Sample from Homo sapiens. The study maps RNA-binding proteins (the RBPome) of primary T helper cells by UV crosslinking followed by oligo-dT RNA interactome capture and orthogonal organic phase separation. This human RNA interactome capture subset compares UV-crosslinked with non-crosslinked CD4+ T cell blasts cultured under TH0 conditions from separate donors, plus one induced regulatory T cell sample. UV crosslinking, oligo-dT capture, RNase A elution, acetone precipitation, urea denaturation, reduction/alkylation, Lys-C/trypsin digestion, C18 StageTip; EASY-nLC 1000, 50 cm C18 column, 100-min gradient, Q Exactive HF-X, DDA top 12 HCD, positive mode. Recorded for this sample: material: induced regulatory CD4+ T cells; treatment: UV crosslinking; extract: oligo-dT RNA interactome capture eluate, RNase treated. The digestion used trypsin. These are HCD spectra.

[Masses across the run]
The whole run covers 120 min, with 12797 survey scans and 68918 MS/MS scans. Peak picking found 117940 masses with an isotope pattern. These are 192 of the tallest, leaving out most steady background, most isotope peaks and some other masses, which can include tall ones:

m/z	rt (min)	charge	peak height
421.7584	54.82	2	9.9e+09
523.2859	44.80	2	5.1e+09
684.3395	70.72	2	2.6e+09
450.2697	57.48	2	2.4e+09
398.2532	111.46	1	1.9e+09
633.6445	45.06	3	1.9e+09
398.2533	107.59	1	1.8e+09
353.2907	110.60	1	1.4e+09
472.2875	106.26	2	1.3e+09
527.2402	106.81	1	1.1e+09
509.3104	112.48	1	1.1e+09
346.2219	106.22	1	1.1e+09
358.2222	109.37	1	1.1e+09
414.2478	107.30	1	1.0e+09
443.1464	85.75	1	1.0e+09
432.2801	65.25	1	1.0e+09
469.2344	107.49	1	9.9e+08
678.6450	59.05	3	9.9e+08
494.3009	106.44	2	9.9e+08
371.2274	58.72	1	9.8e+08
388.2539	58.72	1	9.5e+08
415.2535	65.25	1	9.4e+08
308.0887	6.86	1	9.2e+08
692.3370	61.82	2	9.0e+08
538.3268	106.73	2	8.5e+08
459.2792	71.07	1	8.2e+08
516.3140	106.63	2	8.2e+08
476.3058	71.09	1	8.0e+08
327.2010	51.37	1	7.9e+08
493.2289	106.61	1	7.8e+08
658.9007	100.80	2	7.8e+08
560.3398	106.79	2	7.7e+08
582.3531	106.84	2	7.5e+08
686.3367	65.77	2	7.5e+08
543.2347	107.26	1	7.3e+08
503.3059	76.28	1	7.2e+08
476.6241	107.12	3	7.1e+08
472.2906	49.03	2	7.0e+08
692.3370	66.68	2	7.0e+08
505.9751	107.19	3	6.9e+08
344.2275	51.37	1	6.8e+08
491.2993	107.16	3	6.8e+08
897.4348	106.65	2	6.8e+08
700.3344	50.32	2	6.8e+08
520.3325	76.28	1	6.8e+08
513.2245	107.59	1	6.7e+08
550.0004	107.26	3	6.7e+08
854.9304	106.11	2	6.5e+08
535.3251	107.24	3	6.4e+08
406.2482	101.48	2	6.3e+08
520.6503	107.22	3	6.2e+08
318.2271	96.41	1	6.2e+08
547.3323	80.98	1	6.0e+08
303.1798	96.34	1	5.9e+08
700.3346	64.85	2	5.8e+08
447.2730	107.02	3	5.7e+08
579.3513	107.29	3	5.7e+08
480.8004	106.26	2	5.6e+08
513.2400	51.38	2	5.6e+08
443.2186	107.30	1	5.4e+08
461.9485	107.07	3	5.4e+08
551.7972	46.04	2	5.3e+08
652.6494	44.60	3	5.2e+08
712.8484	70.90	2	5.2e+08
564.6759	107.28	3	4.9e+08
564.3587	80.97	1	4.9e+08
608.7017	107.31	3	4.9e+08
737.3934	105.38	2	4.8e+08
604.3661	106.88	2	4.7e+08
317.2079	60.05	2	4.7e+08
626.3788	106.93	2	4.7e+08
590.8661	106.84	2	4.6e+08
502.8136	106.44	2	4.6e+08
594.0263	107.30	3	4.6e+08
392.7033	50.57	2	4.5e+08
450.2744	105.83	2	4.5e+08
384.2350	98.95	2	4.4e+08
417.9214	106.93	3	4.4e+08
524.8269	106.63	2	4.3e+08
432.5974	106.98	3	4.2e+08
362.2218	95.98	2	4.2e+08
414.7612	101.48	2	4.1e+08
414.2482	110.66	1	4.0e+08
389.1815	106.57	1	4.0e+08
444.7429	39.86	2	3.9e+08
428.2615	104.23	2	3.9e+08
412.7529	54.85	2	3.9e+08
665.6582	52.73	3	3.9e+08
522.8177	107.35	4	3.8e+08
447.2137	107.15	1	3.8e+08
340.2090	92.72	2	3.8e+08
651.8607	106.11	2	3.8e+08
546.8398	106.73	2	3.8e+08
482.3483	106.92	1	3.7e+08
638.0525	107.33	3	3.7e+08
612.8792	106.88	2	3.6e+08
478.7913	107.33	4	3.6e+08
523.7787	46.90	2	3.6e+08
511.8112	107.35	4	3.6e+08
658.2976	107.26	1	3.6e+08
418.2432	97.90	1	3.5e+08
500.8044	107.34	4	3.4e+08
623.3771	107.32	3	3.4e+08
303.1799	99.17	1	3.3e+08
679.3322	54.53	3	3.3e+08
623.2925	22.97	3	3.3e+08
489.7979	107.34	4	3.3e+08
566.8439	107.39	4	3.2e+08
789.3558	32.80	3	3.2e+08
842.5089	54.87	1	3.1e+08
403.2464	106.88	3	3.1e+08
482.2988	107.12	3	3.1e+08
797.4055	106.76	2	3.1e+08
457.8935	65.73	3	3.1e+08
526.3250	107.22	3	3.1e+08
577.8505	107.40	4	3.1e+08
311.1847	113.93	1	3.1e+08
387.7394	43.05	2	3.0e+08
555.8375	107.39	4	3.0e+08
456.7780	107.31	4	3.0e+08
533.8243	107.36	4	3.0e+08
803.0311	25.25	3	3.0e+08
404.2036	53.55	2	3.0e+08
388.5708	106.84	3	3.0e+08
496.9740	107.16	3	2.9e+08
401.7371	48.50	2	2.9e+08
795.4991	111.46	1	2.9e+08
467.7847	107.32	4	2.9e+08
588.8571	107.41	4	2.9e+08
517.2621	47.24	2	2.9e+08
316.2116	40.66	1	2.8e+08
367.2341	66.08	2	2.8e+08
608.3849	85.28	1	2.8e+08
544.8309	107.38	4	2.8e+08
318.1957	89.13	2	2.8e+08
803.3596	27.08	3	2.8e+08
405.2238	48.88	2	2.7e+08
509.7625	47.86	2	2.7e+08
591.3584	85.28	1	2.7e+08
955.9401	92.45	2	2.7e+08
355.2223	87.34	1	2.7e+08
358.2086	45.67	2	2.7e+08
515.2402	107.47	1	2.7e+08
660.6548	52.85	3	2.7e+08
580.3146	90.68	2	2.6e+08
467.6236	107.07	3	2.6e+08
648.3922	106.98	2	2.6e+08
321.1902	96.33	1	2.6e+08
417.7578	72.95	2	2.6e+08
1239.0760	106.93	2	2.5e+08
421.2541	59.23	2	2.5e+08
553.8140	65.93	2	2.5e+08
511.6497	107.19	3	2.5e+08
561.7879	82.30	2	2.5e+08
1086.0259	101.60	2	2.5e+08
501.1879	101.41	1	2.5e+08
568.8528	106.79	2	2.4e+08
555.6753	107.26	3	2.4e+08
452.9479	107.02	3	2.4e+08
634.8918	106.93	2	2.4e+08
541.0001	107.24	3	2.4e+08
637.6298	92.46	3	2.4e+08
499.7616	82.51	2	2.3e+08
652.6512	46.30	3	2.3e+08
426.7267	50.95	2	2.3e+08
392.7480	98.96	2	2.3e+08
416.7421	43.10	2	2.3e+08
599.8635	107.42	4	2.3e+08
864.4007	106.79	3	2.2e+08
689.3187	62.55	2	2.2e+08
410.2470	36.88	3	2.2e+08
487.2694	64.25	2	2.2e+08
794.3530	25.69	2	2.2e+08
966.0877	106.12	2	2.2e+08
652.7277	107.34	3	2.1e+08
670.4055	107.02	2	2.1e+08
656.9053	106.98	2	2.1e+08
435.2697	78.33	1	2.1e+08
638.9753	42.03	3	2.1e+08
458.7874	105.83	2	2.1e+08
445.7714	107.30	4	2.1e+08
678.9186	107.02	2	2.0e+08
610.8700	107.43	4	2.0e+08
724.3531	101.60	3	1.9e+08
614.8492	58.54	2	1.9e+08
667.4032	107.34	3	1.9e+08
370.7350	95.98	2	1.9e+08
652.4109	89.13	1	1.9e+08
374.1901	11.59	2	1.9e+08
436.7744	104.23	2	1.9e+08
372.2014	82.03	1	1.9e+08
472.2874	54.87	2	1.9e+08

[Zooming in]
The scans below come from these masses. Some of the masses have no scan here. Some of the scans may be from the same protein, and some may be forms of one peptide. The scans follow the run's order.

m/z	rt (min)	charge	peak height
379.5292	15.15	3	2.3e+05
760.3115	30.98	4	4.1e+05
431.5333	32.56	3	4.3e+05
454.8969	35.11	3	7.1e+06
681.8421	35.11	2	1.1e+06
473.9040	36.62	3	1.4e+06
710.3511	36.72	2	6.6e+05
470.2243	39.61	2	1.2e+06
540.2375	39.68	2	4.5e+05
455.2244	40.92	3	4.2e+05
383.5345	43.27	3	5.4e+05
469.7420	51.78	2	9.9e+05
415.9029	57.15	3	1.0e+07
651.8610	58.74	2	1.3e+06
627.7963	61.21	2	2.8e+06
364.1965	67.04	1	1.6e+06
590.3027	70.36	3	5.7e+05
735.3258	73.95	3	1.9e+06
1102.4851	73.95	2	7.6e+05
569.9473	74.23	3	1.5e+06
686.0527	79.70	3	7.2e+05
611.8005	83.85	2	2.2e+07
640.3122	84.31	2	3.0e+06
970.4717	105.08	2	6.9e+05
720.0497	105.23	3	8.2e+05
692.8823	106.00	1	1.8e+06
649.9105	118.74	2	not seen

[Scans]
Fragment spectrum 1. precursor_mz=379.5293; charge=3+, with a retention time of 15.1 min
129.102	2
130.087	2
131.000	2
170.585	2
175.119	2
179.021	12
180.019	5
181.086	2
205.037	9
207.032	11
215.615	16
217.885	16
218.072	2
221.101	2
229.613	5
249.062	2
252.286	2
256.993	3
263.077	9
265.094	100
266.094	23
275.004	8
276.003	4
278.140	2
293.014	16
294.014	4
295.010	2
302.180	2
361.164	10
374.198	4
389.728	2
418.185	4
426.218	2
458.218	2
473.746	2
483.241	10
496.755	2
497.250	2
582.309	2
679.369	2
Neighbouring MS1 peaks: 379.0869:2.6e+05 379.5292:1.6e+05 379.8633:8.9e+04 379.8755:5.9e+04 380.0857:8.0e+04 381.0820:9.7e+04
Candidate: RM(ox)GPPVGGH(cam)R (prob. 0.40)
Protein: Heterogeneous nuclear ribonucleoprotein L (HNRNPL, P14866), if the peptide is right
Peak annotations:
175.119	y1
181.086	b3^2
221.101	b4-17^2
229.613	b4^2
278.140	b5^2
361.164	b3
426.218	y3
458.218	b4
483.241	y4
582.309	y5
679.369	y6

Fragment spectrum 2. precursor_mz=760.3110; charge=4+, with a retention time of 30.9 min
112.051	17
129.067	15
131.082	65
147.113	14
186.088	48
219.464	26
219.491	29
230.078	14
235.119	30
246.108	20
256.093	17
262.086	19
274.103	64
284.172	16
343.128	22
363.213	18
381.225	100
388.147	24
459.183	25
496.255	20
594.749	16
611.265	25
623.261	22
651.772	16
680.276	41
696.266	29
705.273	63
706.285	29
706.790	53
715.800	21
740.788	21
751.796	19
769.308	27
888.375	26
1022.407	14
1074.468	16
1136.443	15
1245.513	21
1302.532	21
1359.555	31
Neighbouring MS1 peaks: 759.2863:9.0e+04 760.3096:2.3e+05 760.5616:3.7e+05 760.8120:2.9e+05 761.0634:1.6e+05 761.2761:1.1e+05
Candidate: (cam)-TDNAGDQHGGGGGGGGGAGAAGGGGGGENYDDPHK (prob. 0.75)
Protein: Heterogeneous nuclear ribonucleoprotein L (HNRNPL, P14866), if the peptide is right
Peak annotations:
129.067	internal AG
131.082	a1
147.113	y1
186.088	internal NA
230.078	internal DN
235.119	internal PH
246.108	a2
256.093	b2-18
274.103	b2
284.172	y2
363.213	y3-18
381.225	y3
388.147	b3
459.183	b4
496.255	y4
594.749	y11^2
623.261	y12^2
651.772	y13^2
680.276	y14^2
696.266	b17-18^2
705.273	b17^2
706.790	y15-18^2
715.800	y15^2
740.788	b18^2
769.308	b19^2
888.375	y7
1245.513	y12
1302.532	y13
1359.555	y14

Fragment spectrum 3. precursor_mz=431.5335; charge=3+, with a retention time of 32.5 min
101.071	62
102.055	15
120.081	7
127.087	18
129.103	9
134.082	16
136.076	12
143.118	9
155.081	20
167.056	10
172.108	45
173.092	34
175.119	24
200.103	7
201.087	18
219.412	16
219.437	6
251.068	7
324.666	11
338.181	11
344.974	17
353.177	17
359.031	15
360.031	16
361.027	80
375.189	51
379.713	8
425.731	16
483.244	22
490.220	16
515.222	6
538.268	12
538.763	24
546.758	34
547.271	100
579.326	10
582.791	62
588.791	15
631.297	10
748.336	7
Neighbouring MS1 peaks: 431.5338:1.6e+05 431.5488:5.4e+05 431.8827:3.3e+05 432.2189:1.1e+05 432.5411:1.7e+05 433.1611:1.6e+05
Candidate: AELDDTPM(diox)RGR (prob. 0.85)
Protein: Splicing factor, proline- and glutamine-rich (SFPQ, P23246)
Peak annotations:
102.055	immonium E
173.092	a2
175.119	y1
201.087	b2
324.666	y5^2
375.189	y6^2
490.220	y8^2
546.758	y9^2
631.297	y5-17

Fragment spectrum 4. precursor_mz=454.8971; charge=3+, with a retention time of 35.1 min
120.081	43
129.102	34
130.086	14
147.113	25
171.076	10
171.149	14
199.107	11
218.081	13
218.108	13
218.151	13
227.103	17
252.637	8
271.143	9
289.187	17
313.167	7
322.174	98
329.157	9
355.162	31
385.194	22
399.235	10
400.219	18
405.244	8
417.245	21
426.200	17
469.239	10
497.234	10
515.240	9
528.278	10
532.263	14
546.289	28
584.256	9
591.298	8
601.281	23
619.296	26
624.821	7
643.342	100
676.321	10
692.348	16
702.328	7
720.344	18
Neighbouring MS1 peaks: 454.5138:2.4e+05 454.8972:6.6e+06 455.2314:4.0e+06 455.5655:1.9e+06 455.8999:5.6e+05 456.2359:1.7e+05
Candidate: NNRFSTPEQAAK (prob. 0.99)
Protein: Heterogeneous nuclear ribonucleoprotein L (HNRNPL, P14866)
Peak annotations:
120.081	immonium F
129.102	y1-18
130.086	y1-17
147.113	y1
199.107	internal TP
218.151	y2
227.103	internal PE
289.187	y3
313.167	y6-18^2
322.174	y6^2
355.162	internal PEQ
385.194	b3
399.235	y4-18
400.219	y4-17
417.245	y4
426.200	internal PEQA
497.234	internal PEQAA
515.240	b4-17
528.278	y5-18
532.263	b4
546.289	y5
591.298	a5
601.281	b5-18
619.296	b5
624.821	y11^2
643.342	y6
692.348	a6
702.328	b6-18
720.344	b6

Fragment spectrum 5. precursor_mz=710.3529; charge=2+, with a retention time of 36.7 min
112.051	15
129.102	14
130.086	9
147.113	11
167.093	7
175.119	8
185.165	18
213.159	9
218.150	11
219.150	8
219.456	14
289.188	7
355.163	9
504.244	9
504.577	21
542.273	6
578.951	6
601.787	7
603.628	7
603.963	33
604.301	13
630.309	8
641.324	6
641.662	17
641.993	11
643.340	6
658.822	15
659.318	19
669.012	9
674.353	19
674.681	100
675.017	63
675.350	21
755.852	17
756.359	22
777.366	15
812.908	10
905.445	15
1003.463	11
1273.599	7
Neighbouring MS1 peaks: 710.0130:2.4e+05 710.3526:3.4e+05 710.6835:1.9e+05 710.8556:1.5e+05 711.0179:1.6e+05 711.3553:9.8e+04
Candidate: (cam)-NNRFSTPEQAAK (prob. 0.25)
Protein: Heterogeneous nuclear ribonucleoprotein L (HNRNPL, P14866), if the peptide is right
Peak annotations:
129.102	y1-18
130.086	y1-17
147.113	y1
218.150	y2
289.188	y3
601.787	b10^2
643.340	y6
777.366	b6
1003.463	b8
1273.599	b11

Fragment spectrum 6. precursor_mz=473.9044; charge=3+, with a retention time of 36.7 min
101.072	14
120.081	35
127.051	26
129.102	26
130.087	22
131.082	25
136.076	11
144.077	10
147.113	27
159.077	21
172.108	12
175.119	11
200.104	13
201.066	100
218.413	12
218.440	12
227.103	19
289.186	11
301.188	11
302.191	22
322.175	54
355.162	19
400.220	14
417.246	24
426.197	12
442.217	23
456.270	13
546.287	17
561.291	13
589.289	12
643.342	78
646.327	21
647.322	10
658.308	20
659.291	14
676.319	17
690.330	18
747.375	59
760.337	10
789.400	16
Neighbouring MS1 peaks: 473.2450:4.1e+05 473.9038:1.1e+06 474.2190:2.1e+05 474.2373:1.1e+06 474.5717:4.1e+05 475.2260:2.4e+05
Against scan 4, the neutral mass is about 57.02 Da heavier. Recurring here: scan 4's y1, y3, y4, y5, y6 and y6^2. Shifted by that mass: scan 4's b3 to 442.217, b4 to 589.289, b5 to 676.319.
Candidate: (cam)-NNRFSTPEQAAK (prob. 0.70)
Protein: Heterogeneous nuclear ribonucleoprotein L (HNRNPL, P14866), if the peptide is right
Peak annotations:
101.072	immonium Q
120.081	immonium F
129.102	y1-18
130.087	y1-17
144.077	a1
147.113	y1
172.108	internal QA-28
200.104	internal QA
227.103	internal PE
289.186	y3
322.175	y6^2
355.162	internal PEQ
400.220	y4-17
417.246	y4
426.197	internal PEQA
442.217	b3
546.287	y5
561.291	a4
589.289	b4
643.342	y6
658.308	b5-18
659.291	b5-17
676.319	b5
760.337	b6-17

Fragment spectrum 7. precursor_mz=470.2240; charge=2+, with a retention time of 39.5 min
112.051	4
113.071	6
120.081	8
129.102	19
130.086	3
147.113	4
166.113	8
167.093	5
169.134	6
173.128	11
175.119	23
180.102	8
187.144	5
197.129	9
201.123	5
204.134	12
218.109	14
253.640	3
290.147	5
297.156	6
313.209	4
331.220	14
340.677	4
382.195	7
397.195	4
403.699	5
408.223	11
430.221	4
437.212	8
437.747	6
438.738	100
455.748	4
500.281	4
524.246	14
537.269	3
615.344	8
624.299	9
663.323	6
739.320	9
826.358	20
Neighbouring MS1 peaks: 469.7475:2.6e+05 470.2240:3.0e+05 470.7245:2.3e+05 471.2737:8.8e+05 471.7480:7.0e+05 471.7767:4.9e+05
Candidate: ISDSE(cam)GFK (prob. 0.35)
Protein: Splicing factor, proline- and glutamine-rich (SFPQ, P23246), if the peptide is right
Peak annotations:
120.081	immonium F
129.102	y1-18
130.086	y1-17
147.113	y1
173.128	a2
201.123	b2
537.269	y4
624.299	y5
739.320	y6
826.358	y7

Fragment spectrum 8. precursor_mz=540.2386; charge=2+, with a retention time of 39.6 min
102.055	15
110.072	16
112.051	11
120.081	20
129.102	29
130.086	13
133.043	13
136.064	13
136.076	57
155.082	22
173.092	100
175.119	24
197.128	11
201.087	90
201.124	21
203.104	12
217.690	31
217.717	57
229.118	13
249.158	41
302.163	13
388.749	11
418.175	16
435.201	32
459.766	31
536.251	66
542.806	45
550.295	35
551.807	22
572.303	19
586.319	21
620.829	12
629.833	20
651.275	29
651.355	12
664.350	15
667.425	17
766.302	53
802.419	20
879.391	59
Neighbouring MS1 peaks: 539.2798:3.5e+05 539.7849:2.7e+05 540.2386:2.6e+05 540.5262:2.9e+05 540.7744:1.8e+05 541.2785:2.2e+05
Candidate: AELDDTP(ox)M(ox)R (prob. 0.90)
Protein: Splicing factor, proline- and glutamine-rich (SFPQ, P23246)
Peak annotations:
102.055	immonium E
173.092	a2
175.119	y1
201.087	b2
201.124	internal LD-28
229.118	internal LD
418.175	y3-17
435.201	y3
536.251	y4
651.275	y5
766.302	y6
879.391	y7

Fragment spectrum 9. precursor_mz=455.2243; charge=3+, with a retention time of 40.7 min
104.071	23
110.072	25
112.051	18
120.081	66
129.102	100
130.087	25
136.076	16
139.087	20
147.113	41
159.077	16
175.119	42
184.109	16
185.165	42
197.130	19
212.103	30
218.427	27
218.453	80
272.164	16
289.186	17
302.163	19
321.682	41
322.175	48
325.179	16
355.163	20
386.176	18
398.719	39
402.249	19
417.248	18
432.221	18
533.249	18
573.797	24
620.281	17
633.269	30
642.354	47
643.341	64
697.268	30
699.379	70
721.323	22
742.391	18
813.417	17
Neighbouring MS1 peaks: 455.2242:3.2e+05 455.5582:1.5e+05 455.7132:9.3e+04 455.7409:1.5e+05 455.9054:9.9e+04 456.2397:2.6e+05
Relative to scan 4, this peptide measures about 0.98 Da heavier. The peaks in common include scan 4's y1, y3, y4, y6 and y6^2. Shifted by that mass: scan 4's b3 to 386.176, b4 to 533.249, b5 to 620.281, b6 to 721.323.
Candidate: N(deam)NRFSTPEQAAK (prob. 0.55) / NN(deam)RFSTPEQAAK (prob. 0.45)
Protein: Heterogeneous nuclear ribonucleoprotein L (HNRNPL, P14866)
Peak annotations (top candidate):
120.081	immonium F
129.102	y1-18
130.087	y1-17
147.113	y1
272.164	y3-17
289.186	y3
322.175	y6^2
355.163	internal PEQ
386.176	b3
417.248	y4
533.249	b4
620.281	b5
643.341	y6
721.323	b6
813.417	y8-18

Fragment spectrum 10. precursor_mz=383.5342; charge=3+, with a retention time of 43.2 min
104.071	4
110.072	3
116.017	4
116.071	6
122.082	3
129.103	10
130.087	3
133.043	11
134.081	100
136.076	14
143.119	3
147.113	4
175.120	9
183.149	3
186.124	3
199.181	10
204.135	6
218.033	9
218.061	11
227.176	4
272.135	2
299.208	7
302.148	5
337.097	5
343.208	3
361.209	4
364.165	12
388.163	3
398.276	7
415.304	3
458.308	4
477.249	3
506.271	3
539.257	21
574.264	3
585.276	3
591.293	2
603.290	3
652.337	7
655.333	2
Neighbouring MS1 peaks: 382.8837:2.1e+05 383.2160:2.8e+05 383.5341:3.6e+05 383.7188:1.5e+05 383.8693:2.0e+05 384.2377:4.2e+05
Candidate: KGIVC(cam)NLC(cam)GK (prob. 0.99)
Protein: Zinc finger CCHC domain-containing protein 3 (ZCCHC3, Q9NUD5)
Peak annotations:
129.103	y1-18
130.087	y1-17
133.043	immonium C(cam)
147.113	y1
186.124	b2
204.135	y2
299.208	b3
364.165	y3
398.276	b4
477.249	y4
574.264	y5-17
591.293	y5

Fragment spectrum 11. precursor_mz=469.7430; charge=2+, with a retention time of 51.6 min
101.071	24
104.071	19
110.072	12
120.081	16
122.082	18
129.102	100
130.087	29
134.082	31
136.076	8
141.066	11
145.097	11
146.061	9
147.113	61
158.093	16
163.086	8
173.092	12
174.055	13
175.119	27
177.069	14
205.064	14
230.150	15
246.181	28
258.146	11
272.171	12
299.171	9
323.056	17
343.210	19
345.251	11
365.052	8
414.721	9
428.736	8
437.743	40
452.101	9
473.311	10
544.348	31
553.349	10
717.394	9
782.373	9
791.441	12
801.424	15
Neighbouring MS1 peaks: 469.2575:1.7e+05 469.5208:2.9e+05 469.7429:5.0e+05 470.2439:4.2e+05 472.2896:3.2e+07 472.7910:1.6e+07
Candidate: M(ox)GW(kyn)AQVVK (prob. 0.90)
Protein: Zinc finger CCHC domain-containing protein 3 (ZCCHC3, Q9NUD5)
Peak annotations:
101.071	immonium Q
129.102	y1-18
130.087	y1-17
141.066	b2-64
147.113	y1
177.069	a2
205.064	b2
246.181	y2
299.171	internal AQV
345.251	y3
437.743	parent-64^2
473.311	y4
544.348	y5
717.394	y6-17
791.441	y7

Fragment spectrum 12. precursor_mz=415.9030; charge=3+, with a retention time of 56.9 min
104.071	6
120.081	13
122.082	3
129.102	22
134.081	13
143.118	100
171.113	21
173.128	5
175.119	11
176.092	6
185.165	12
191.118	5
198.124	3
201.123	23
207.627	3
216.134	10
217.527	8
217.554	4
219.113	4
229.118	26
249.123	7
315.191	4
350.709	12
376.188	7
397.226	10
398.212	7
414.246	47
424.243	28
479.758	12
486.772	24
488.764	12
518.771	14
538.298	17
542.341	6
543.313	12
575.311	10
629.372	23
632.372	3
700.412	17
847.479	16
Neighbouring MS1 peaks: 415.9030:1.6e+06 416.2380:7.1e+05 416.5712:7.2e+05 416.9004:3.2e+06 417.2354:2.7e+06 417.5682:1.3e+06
Candidate: GIVEFASKPAAR (prob. 0.99)
Protein: Splicing factor, proline- and glutamine-rich (SFPQ, P23246)
Peak annotations:
120.081	immonium F
143.118	a2
171.113	b2
175.119	y1
191.118	internal FA-28
198.124	internal SK-18
201.123	internal VE-28
207.627	y4^2
216.134	internal SK
219.113	internal FA
229.118	internal VE
315.191	y6^2
350.709	y7^2
376.188	internal VEF
414.246	y4
424.243	y8^2
479.758	y9-18^2
488.764	y9^2
538.298	y10^2
542.341	y5
629.372	y6
700.412	y7
847.479	y8

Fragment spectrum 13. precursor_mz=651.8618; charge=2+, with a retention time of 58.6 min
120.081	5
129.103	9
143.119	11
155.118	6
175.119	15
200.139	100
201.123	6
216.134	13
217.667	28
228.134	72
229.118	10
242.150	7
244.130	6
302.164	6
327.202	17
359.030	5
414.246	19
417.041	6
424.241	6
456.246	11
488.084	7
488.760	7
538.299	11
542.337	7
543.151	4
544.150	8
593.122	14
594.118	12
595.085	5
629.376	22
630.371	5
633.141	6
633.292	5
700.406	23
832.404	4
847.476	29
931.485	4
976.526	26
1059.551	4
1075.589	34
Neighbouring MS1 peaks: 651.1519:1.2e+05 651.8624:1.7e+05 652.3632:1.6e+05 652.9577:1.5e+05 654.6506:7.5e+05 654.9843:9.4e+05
Against scan 12, the neutral mass is about 57.02 Da heavier. Recurring here: scan 12's y4, y5, y6, y7, y8, y8^2, y9^2 and y10^2. Moved by the same mass: that scan's b2 to 228.134.
Candidate: (cam)-GIVEFASKPAAR (prob. 0.65)
Protein: Splicing factor, proline- and glutamine-rich (SFPQ, P23246), if the peptide is right
Peak annotations:
120.081	immonium F
175.119	y1
200.139	a2
201.123	internal VE-28
216.134	internal SK
228.134	b2
229.118	internal VE
327.202	b3
414.246	y4
424.241	y8^2
456.246	b4
488.760	y9^2
538.299	y10^2
542.337	y5
629.376	y6
700.406	y7
847.476	y8
976.526	y9
1075.589	y10

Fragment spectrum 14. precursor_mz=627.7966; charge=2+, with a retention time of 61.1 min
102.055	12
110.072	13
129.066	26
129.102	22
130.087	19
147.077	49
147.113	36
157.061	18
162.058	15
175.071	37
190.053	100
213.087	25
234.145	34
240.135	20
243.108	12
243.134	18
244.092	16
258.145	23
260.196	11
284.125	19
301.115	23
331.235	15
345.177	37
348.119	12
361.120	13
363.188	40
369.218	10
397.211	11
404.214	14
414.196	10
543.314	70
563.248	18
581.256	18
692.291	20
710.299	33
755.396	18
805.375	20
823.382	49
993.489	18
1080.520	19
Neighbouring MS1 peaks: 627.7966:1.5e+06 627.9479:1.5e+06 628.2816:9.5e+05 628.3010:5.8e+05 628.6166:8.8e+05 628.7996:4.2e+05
Candidate: SSSGLLEW(diox)ESK (prob. 0.90)
Protein: Heterogeneous nuclear ribonucleoprotein L (HNRNPL, P14866)
Peak annotations:
102.055	immonium E
129.102	y1-18
130.087	y1-17
147.077	a2
147.113	y1
157.061	b2-18
175.071	b2
234.145	y2
240.135	internal SGL-18
243.134	internal LE
244.092	b3-18
258.145	internal SGL
301.115	b4-18
345.177	y3-18
348.119	internal EW(diox)
363.188	y3
414.196	b5-18
563.248	y4-18
581.256	y4
692.291	y5-18
710.299	y5
805.375	y6-18
823.382	y6
993.489	y8
1080.520	y9

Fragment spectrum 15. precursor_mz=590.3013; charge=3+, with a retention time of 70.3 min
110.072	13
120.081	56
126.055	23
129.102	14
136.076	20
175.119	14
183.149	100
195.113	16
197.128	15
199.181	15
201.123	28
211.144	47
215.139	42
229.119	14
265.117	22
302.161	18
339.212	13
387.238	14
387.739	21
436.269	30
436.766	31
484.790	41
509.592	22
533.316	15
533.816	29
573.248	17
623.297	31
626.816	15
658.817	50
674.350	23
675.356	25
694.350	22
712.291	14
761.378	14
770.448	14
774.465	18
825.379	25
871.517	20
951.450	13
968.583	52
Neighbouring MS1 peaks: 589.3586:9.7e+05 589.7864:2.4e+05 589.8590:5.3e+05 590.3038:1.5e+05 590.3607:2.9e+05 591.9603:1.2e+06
Candidate: ELPIAPSHVIEM(ox)SSSR (prob. 0.90)
Protein: RNA-binding protein 33 (RBM33, Q96EV2)
Peak annotations:
110.072	immonium H
175.119	y1
215.139	a2
509.592	y14^3
623.297	y11^2
626.816	y12-64^2
658.817	y12^2
712.291	y6
761.378	y7-64
825.379	y7

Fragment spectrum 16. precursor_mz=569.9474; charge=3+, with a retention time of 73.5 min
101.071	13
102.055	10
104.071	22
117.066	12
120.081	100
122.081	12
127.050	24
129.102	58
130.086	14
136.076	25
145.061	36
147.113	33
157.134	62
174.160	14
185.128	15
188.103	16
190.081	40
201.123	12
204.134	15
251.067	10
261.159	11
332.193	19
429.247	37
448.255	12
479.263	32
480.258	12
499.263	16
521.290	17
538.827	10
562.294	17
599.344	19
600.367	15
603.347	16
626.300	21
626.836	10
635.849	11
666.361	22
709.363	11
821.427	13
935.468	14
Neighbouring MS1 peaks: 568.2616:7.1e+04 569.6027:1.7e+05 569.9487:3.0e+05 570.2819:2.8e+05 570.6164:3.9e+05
Candidate: AITH(cam)LNNNFM(ox)FGQK (prob. 0.65) / (cam)-AITHLNNNFM(ox)FGQK (prob. 0.05)
Protein: Heterogeneous nuclear ribonucleoprotein L (HNRNPL, P14866), if the peptide is right
Peak annotations (top candidate):
101.071	immonium Q
120.081	immonium F
129.102	y1-18
130.086	y1-17
147.113	y1
157.134	a2
185.128	b2
332.193	y3
479.263	y4
480.258	b4
626.300	y5
709.363	y6-64
821.427	b7
935.468	b8

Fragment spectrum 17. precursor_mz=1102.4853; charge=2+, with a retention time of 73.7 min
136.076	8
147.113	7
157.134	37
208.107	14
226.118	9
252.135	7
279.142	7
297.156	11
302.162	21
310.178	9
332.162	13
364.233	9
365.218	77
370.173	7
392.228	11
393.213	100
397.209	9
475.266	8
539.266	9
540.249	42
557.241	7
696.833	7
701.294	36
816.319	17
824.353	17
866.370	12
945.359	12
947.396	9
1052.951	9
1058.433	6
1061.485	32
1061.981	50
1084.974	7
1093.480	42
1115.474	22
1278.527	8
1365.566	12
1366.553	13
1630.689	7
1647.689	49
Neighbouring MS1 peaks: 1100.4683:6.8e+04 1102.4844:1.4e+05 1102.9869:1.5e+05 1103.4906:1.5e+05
Candidate: QPAIM(ox)PGQSYGLEDGSC(cam)SYK (prob. 0.99)
Protein: Heterogeneous nuclear ribonucleoprotein L (HNRNPL, P14866)
Peak annotations:
136.076	immonium Y
147.113	y1
208.107	b2-18
226.118	b2
279.142	b3-18
297.156	b3
310.178	y2
332.162	internal AIM(ox)
370.173	internal PGQS
392.228	b4-18
393.213	b4-17
397.209	y3
539.266	b5-18
540.249	b5-17
557.241	y4
701.294	y6
816.319	y7
824.353	y15^2
945.359	y8
1058.433	y9
1093.480	parent-18^2
1115.474	y10
1278.527	y11
1365.566	y12
1630.689	b16-17
1647.689	y15

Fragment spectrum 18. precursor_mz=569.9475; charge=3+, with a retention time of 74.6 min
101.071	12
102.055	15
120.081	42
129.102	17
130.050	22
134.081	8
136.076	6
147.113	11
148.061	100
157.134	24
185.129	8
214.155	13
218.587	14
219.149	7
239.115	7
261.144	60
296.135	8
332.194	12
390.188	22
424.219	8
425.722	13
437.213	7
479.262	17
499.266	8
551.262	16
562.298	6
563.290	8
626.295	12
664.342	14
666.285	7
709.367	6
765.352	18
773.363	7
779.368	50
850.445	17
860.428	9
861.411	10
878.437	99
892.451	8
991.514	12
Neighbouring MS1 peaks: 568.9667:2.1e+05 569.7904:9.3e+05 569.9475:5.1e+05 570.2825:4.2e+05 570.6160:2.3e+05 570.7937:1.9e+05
Candidate: AITH(cam)LNNNFM(ox)FGQK (prob. 0.30)
Protein: Heterogeneous nuclear ribonucleoprotein L (HNRNPL, P14866), if the peptide is right
Peak annotations:
101.071	immonium Q
120.081	immonium F
129.102	y1-18
147.113	y1
157.134	a2
185.129	b2
332.194	y3
479.262	y4
562.298	y5-64
626.295	y5
709.367	y6-64
773.363	y6

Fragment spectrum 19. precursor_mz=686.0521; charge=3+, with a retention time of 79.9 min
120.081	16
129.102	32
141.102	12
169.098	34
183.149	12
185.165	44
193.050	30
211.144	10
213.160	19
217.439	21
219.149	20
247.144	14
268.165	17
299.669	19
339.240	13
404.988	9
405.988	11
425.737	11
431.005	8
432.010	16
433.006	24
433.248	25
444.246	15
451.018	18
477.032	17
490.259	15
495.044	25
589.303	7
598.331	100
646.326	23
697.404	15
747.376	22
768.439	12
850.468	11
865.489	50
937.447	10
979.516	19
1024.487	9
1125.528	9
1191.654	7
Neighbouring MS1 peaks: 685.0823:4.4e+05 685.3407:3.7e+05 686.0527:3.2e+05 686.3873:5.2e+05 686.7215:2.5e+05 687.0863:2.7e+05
Candidate: VLPIKPADVEEPAVPQTPR (prob. 0.90)
Protein: RNA-binding protein 33 (RBM33, Q96EV2)
Peak annotations:
185.165	a2
213.160	b2
268.165	internal PAV
299.669	y5^2
339.240	internal PIK
433.248	y8^2
598.331	y5
697.404	y6
768.439	y7
865.489	y8
1191.654	b11

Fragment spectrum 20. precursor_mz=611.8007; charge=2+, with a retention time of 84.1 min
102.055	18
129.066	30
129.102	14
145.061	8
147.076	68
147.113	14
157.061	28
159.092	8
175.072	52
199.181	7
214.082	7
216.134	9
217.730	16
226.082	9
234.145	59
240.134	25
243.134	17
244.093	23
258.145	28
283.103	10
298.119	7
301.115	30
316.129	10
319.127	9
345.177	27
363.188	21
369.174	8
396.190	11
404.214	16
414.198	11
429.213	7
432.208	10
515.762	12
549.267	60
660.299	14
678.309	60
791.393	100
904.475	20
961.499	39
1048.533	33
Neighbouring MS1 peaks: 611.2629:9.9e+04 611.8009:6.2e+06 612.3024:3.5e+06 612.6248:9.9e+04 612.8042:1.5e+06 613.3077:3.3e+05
Against scan 14, the neutral mass is about 31.99 Da lighter. The peaks in common include scan 14's b2, y1, y2 and y3. Moved by the same mass: scan 14's y4 to 549.267, y5 to 678.309, y6 to 791.393, y8 to 961.499, y9 to 1048.533.
Candidate: SSSGLLEWESK (prob. 0.99)
Protein: Heterogeneous nuclear ribonucleoprotein L (HNRNPL, P14866)
Peak annotations:
102.055	immonium E
129.102	y1-18
145.061	internal SG
147.076	a2
147.113	y1
157.061	b2-18
159.092	immonium W
175.072	b2
216.134	y2-18
234.145	y2
240.134	internal SGL-18
243.134	internal LE
244.093	b3-18
258.145	internal SGL
298.119	internal EW-18
301.115	b4-18
316.129	internal EW
319.127	b4
345.177	y3-18
363.188	y3
404.214	a5
414.198	b5-18
429.213	internal LEW
432.208	b5
515.762	y9-18^2
549.267	y4
660.299	y5-18
678.309	y5
791.393	y6
904.475	y7
961.499	y8
1048.533	y9

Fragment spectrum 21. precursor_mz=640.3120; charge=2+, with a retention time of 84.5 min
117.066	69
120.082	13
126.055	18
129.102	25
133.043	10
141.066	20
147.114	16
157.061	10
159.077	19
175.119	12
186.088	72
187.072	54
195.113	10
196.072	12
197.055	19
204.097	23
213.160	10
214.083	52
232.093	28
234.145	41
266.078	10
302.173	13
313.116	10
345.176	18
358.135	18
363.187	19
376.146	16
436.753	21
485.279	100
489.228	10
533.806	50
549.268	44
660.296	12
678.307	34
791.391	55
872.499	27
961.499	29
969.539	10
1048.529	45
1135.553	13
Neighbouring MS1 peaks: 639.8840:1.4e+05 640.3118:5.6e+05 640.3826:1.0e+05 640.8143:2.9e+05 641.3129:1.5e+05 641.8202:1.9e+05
Against scan 20, the neutral mass is about 57.02 Da heavier. The peaks in common include that scan's y1, y2, y3, y4, y5, y6, y8 and y9. Shifted by that mass: scan 20's b2 to 232.093, b4 to 376.146, b5 to 489.228.
Candidate: (cam)-SSSGLLEWESK (prob. 0.85)
Protein: Heterogeneous nuclear ribonucleoprotein L (HNRNPL, P14866)
Peak annotations:
117.066	a1
129.102	y1-18
147.114	y1
204.097	a2
214.083	b2-18
232.093	b2
234.145	y2
345.176	y3-18
358.135	b4-18
363.187	y3
376.146	b4
489.228	b5
549.268	y4
660.296	y5-18
678.307	y5
791.391	y6
961.499	y8
1048.529	y9
1135.553	y10

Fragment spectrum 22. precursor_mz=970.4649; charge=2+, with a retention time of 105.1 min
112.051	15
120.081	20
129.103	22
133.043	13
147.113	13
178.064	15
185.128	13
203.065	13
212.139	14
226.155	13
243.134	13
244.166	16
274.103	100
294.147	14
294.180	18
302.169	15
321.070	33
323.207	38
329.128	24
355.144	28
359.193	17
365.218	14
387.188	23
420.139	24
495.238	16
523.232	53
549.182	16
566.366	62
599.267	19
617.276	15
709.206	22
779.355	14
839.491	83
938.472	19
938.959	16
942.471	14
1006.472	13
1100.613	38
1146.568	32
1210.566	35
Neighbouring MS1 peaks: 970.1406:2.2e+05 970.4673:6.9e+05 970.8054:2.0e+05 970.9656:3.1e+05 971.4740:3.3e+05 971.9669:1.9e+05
Candidate: SDALETLGFLNH(cam)YQM(ox)K (prob. 0.70)
Protein: Heterogeneous nuclear ribonucleoprotein L (HNRNPL, P14866), if the peptide is right
Peak annotations:
120.081	immonium F
129.103	y1-18
147.113	y1
203.065	b2
274.103	b3
294.147	y2
359.193	a4
387.188	b4
599.267	b6-18
617.276	b6
779.355	y5
1006.472	y7
1146.568	y9-64
1210.566	y9

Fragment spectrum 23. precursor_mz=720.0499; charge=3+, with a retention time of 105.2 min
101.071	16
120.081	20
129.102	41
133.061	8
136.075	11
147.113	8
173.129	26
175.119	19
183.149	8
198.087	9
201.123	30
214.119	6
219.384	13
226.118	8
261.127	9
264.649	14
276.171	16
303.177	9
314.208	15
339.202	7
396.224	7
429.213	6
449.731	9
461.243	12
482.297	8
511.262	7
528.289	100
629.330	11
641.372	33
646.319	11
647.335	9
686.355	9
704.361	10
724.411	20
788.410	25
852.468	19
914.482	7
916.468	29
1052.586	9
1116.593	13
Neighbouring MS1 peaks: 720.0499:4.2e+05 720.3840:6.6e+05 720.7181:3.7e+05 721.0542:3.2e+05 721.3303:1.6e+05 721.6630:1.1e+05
Candidate: SLLM(ox)SVGPIQSLQM(ox)LPQQR (prob. 0.99)
Protein: RNA-binding protein 33 (RBM33, Q96EV2)
Peak annotations:
101.071	immonium Q
173.129	a2
175.119	y1
201.123	b2
226.118	internal PQ
261.127	internal LM(ox)
264.649	y4^2
303.177	y2
314.208	b3
339.202	internal PIQ
396.224	internal GPIQ
461.243	b4
511.262	y4-17
528.289	y4
629.330	b6-18
641.372	y5
686.355	b7-18
704.361	b7
724.411	y6-64
788.410	y6
852.468	y7-64
916.468	y7
1052.586	y9-64
1116.593	y9

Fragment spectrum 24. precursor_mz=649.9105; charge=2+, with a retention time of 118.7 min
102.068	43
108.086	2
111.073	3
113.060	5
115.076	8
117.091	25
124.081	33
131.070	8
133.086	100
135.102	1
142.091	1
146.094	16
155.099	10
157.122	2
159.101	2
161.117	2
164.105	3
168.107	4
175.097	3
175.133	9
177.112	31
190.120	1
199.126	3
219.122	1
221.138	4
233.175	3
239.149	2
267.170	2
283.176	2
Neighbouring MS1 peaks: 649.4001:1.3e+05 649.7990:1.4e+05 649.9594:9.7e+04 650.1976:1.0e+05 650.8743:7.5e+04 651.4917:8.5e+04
Candidate: no peptide assigned

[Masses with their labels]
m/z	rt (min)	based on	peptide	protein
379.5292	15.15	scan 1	RM(ox)GPPVGGH(cam)R (only a guess)	HNRNPL, if the peptide is right
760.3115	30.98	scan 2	(cam)-TDNAGDQHGGGGGGGGGAGAAGGGGGGENYDDPHK (uncertain)	HNRNPL, if the peptide is right
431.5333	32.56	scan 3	AELDDTPM(diox)RGR	SFPQ
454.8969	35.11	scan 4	NNRFSTPEQAAK	HNRNPL
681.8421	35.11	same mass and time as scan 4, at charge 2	NNRFSTPEQAAK	HNRNPL
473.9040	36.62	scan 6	(cam)-NNRFSTPEQAAK (uncertain)	HNRNPL, if the peptide is right
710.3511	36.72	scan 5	(cam)-NNRFSTPEQAAK (only a guess)	HNRNPL, if the peptide is right
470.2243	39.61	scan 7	ISDSE(cam)GFK (only a guess)	SFPQ, if the peptide is right
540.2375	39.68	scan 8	AELDDTP(ox)M(ox)R	SFPQ
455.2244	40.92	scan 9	N(deam)NRFSTPEQAAK (site uncertain)	HNRNPL
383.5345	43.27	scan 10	KGIVC(cam)NLC(cam)GK	ZCCHC3
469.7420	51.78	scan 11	M(ox)GW(kyn)AQVVK	ZCCHC3
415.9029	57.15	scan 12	GIVEFASKPAAR	SFPQ
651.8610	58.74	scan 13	(cam)-GIVEFASKPAAR (uncertain)	SFPQ, if the peptide is right
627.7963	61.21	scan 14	SSSGLLEW(diox)ESK	HNRNPL
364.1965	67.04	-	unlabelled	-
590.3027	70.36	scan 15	ELPIAPSHVIEM(ox)SSSR	RBM33
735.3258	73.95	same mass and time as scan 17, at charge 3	QPAIM(ox)PGQSYGLEDGSC(cam)SYK	HNRNPL
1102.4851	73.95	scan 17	QPAIM(ox)PGQSYGLEDGSC(cam)SYK	HNRNPL
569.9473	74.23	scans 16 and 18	AITH(cam)LNNNFM(ox)FGQK (uncertain)	HNRNPL, if the peptide is right
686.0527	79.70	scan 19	VLPIKPADVEEPAVPQTPR	RBM33
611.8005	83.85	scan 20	SSSGLLEWESK	HNRNPL
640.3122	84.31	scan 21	(cam)-SSSGLLEWESK	HNRNPL
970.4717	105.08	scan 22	SDALETLGFLNH(cam)YQM(ox)K (uncertain)	HNRNPL, if the peptide is right
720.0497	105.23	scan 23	SLLM(ox)SVGPIQSLQM(ox)LPQQR	RBM33
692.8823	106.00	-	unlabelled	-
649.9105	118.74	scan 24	unlabelled	-

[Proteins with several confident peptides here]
- Scans 3, 8 and 12: 3 peptides of Splicing factor, proline- and glutamine-rich (SFPQ, P23246). These scans cover residues 350-360 and 414-425 of its 707 residues. Scans 7 and 13 may belong here too.
- Scans 4, 9, 14, 17, 20 and 21: 3 peptides of Heterogeneous nuclear ribonucleoprotein L (HNRNPL, P14866). These scans cover residues 456-475, 482-493 and 542-552 of its 589 residues. Scans 1, 2, 5, 6, 16, 18 and 22 may belong here too.
- Scans 10 and 11: 2 peptides of Zinc finger CCHC domain-containing protein 3 (ZCCHC3, Q9NUD5). These scans cover residues 38-45 and 368-377 of its 403 residues.
- Scans 15, 19 and 23: 3 peptides of RNA-binding protein 33 (RBM33, Q96EV2). These scans cover residues 710-725, 930-948 and 1116-1134 of its 1170 residues.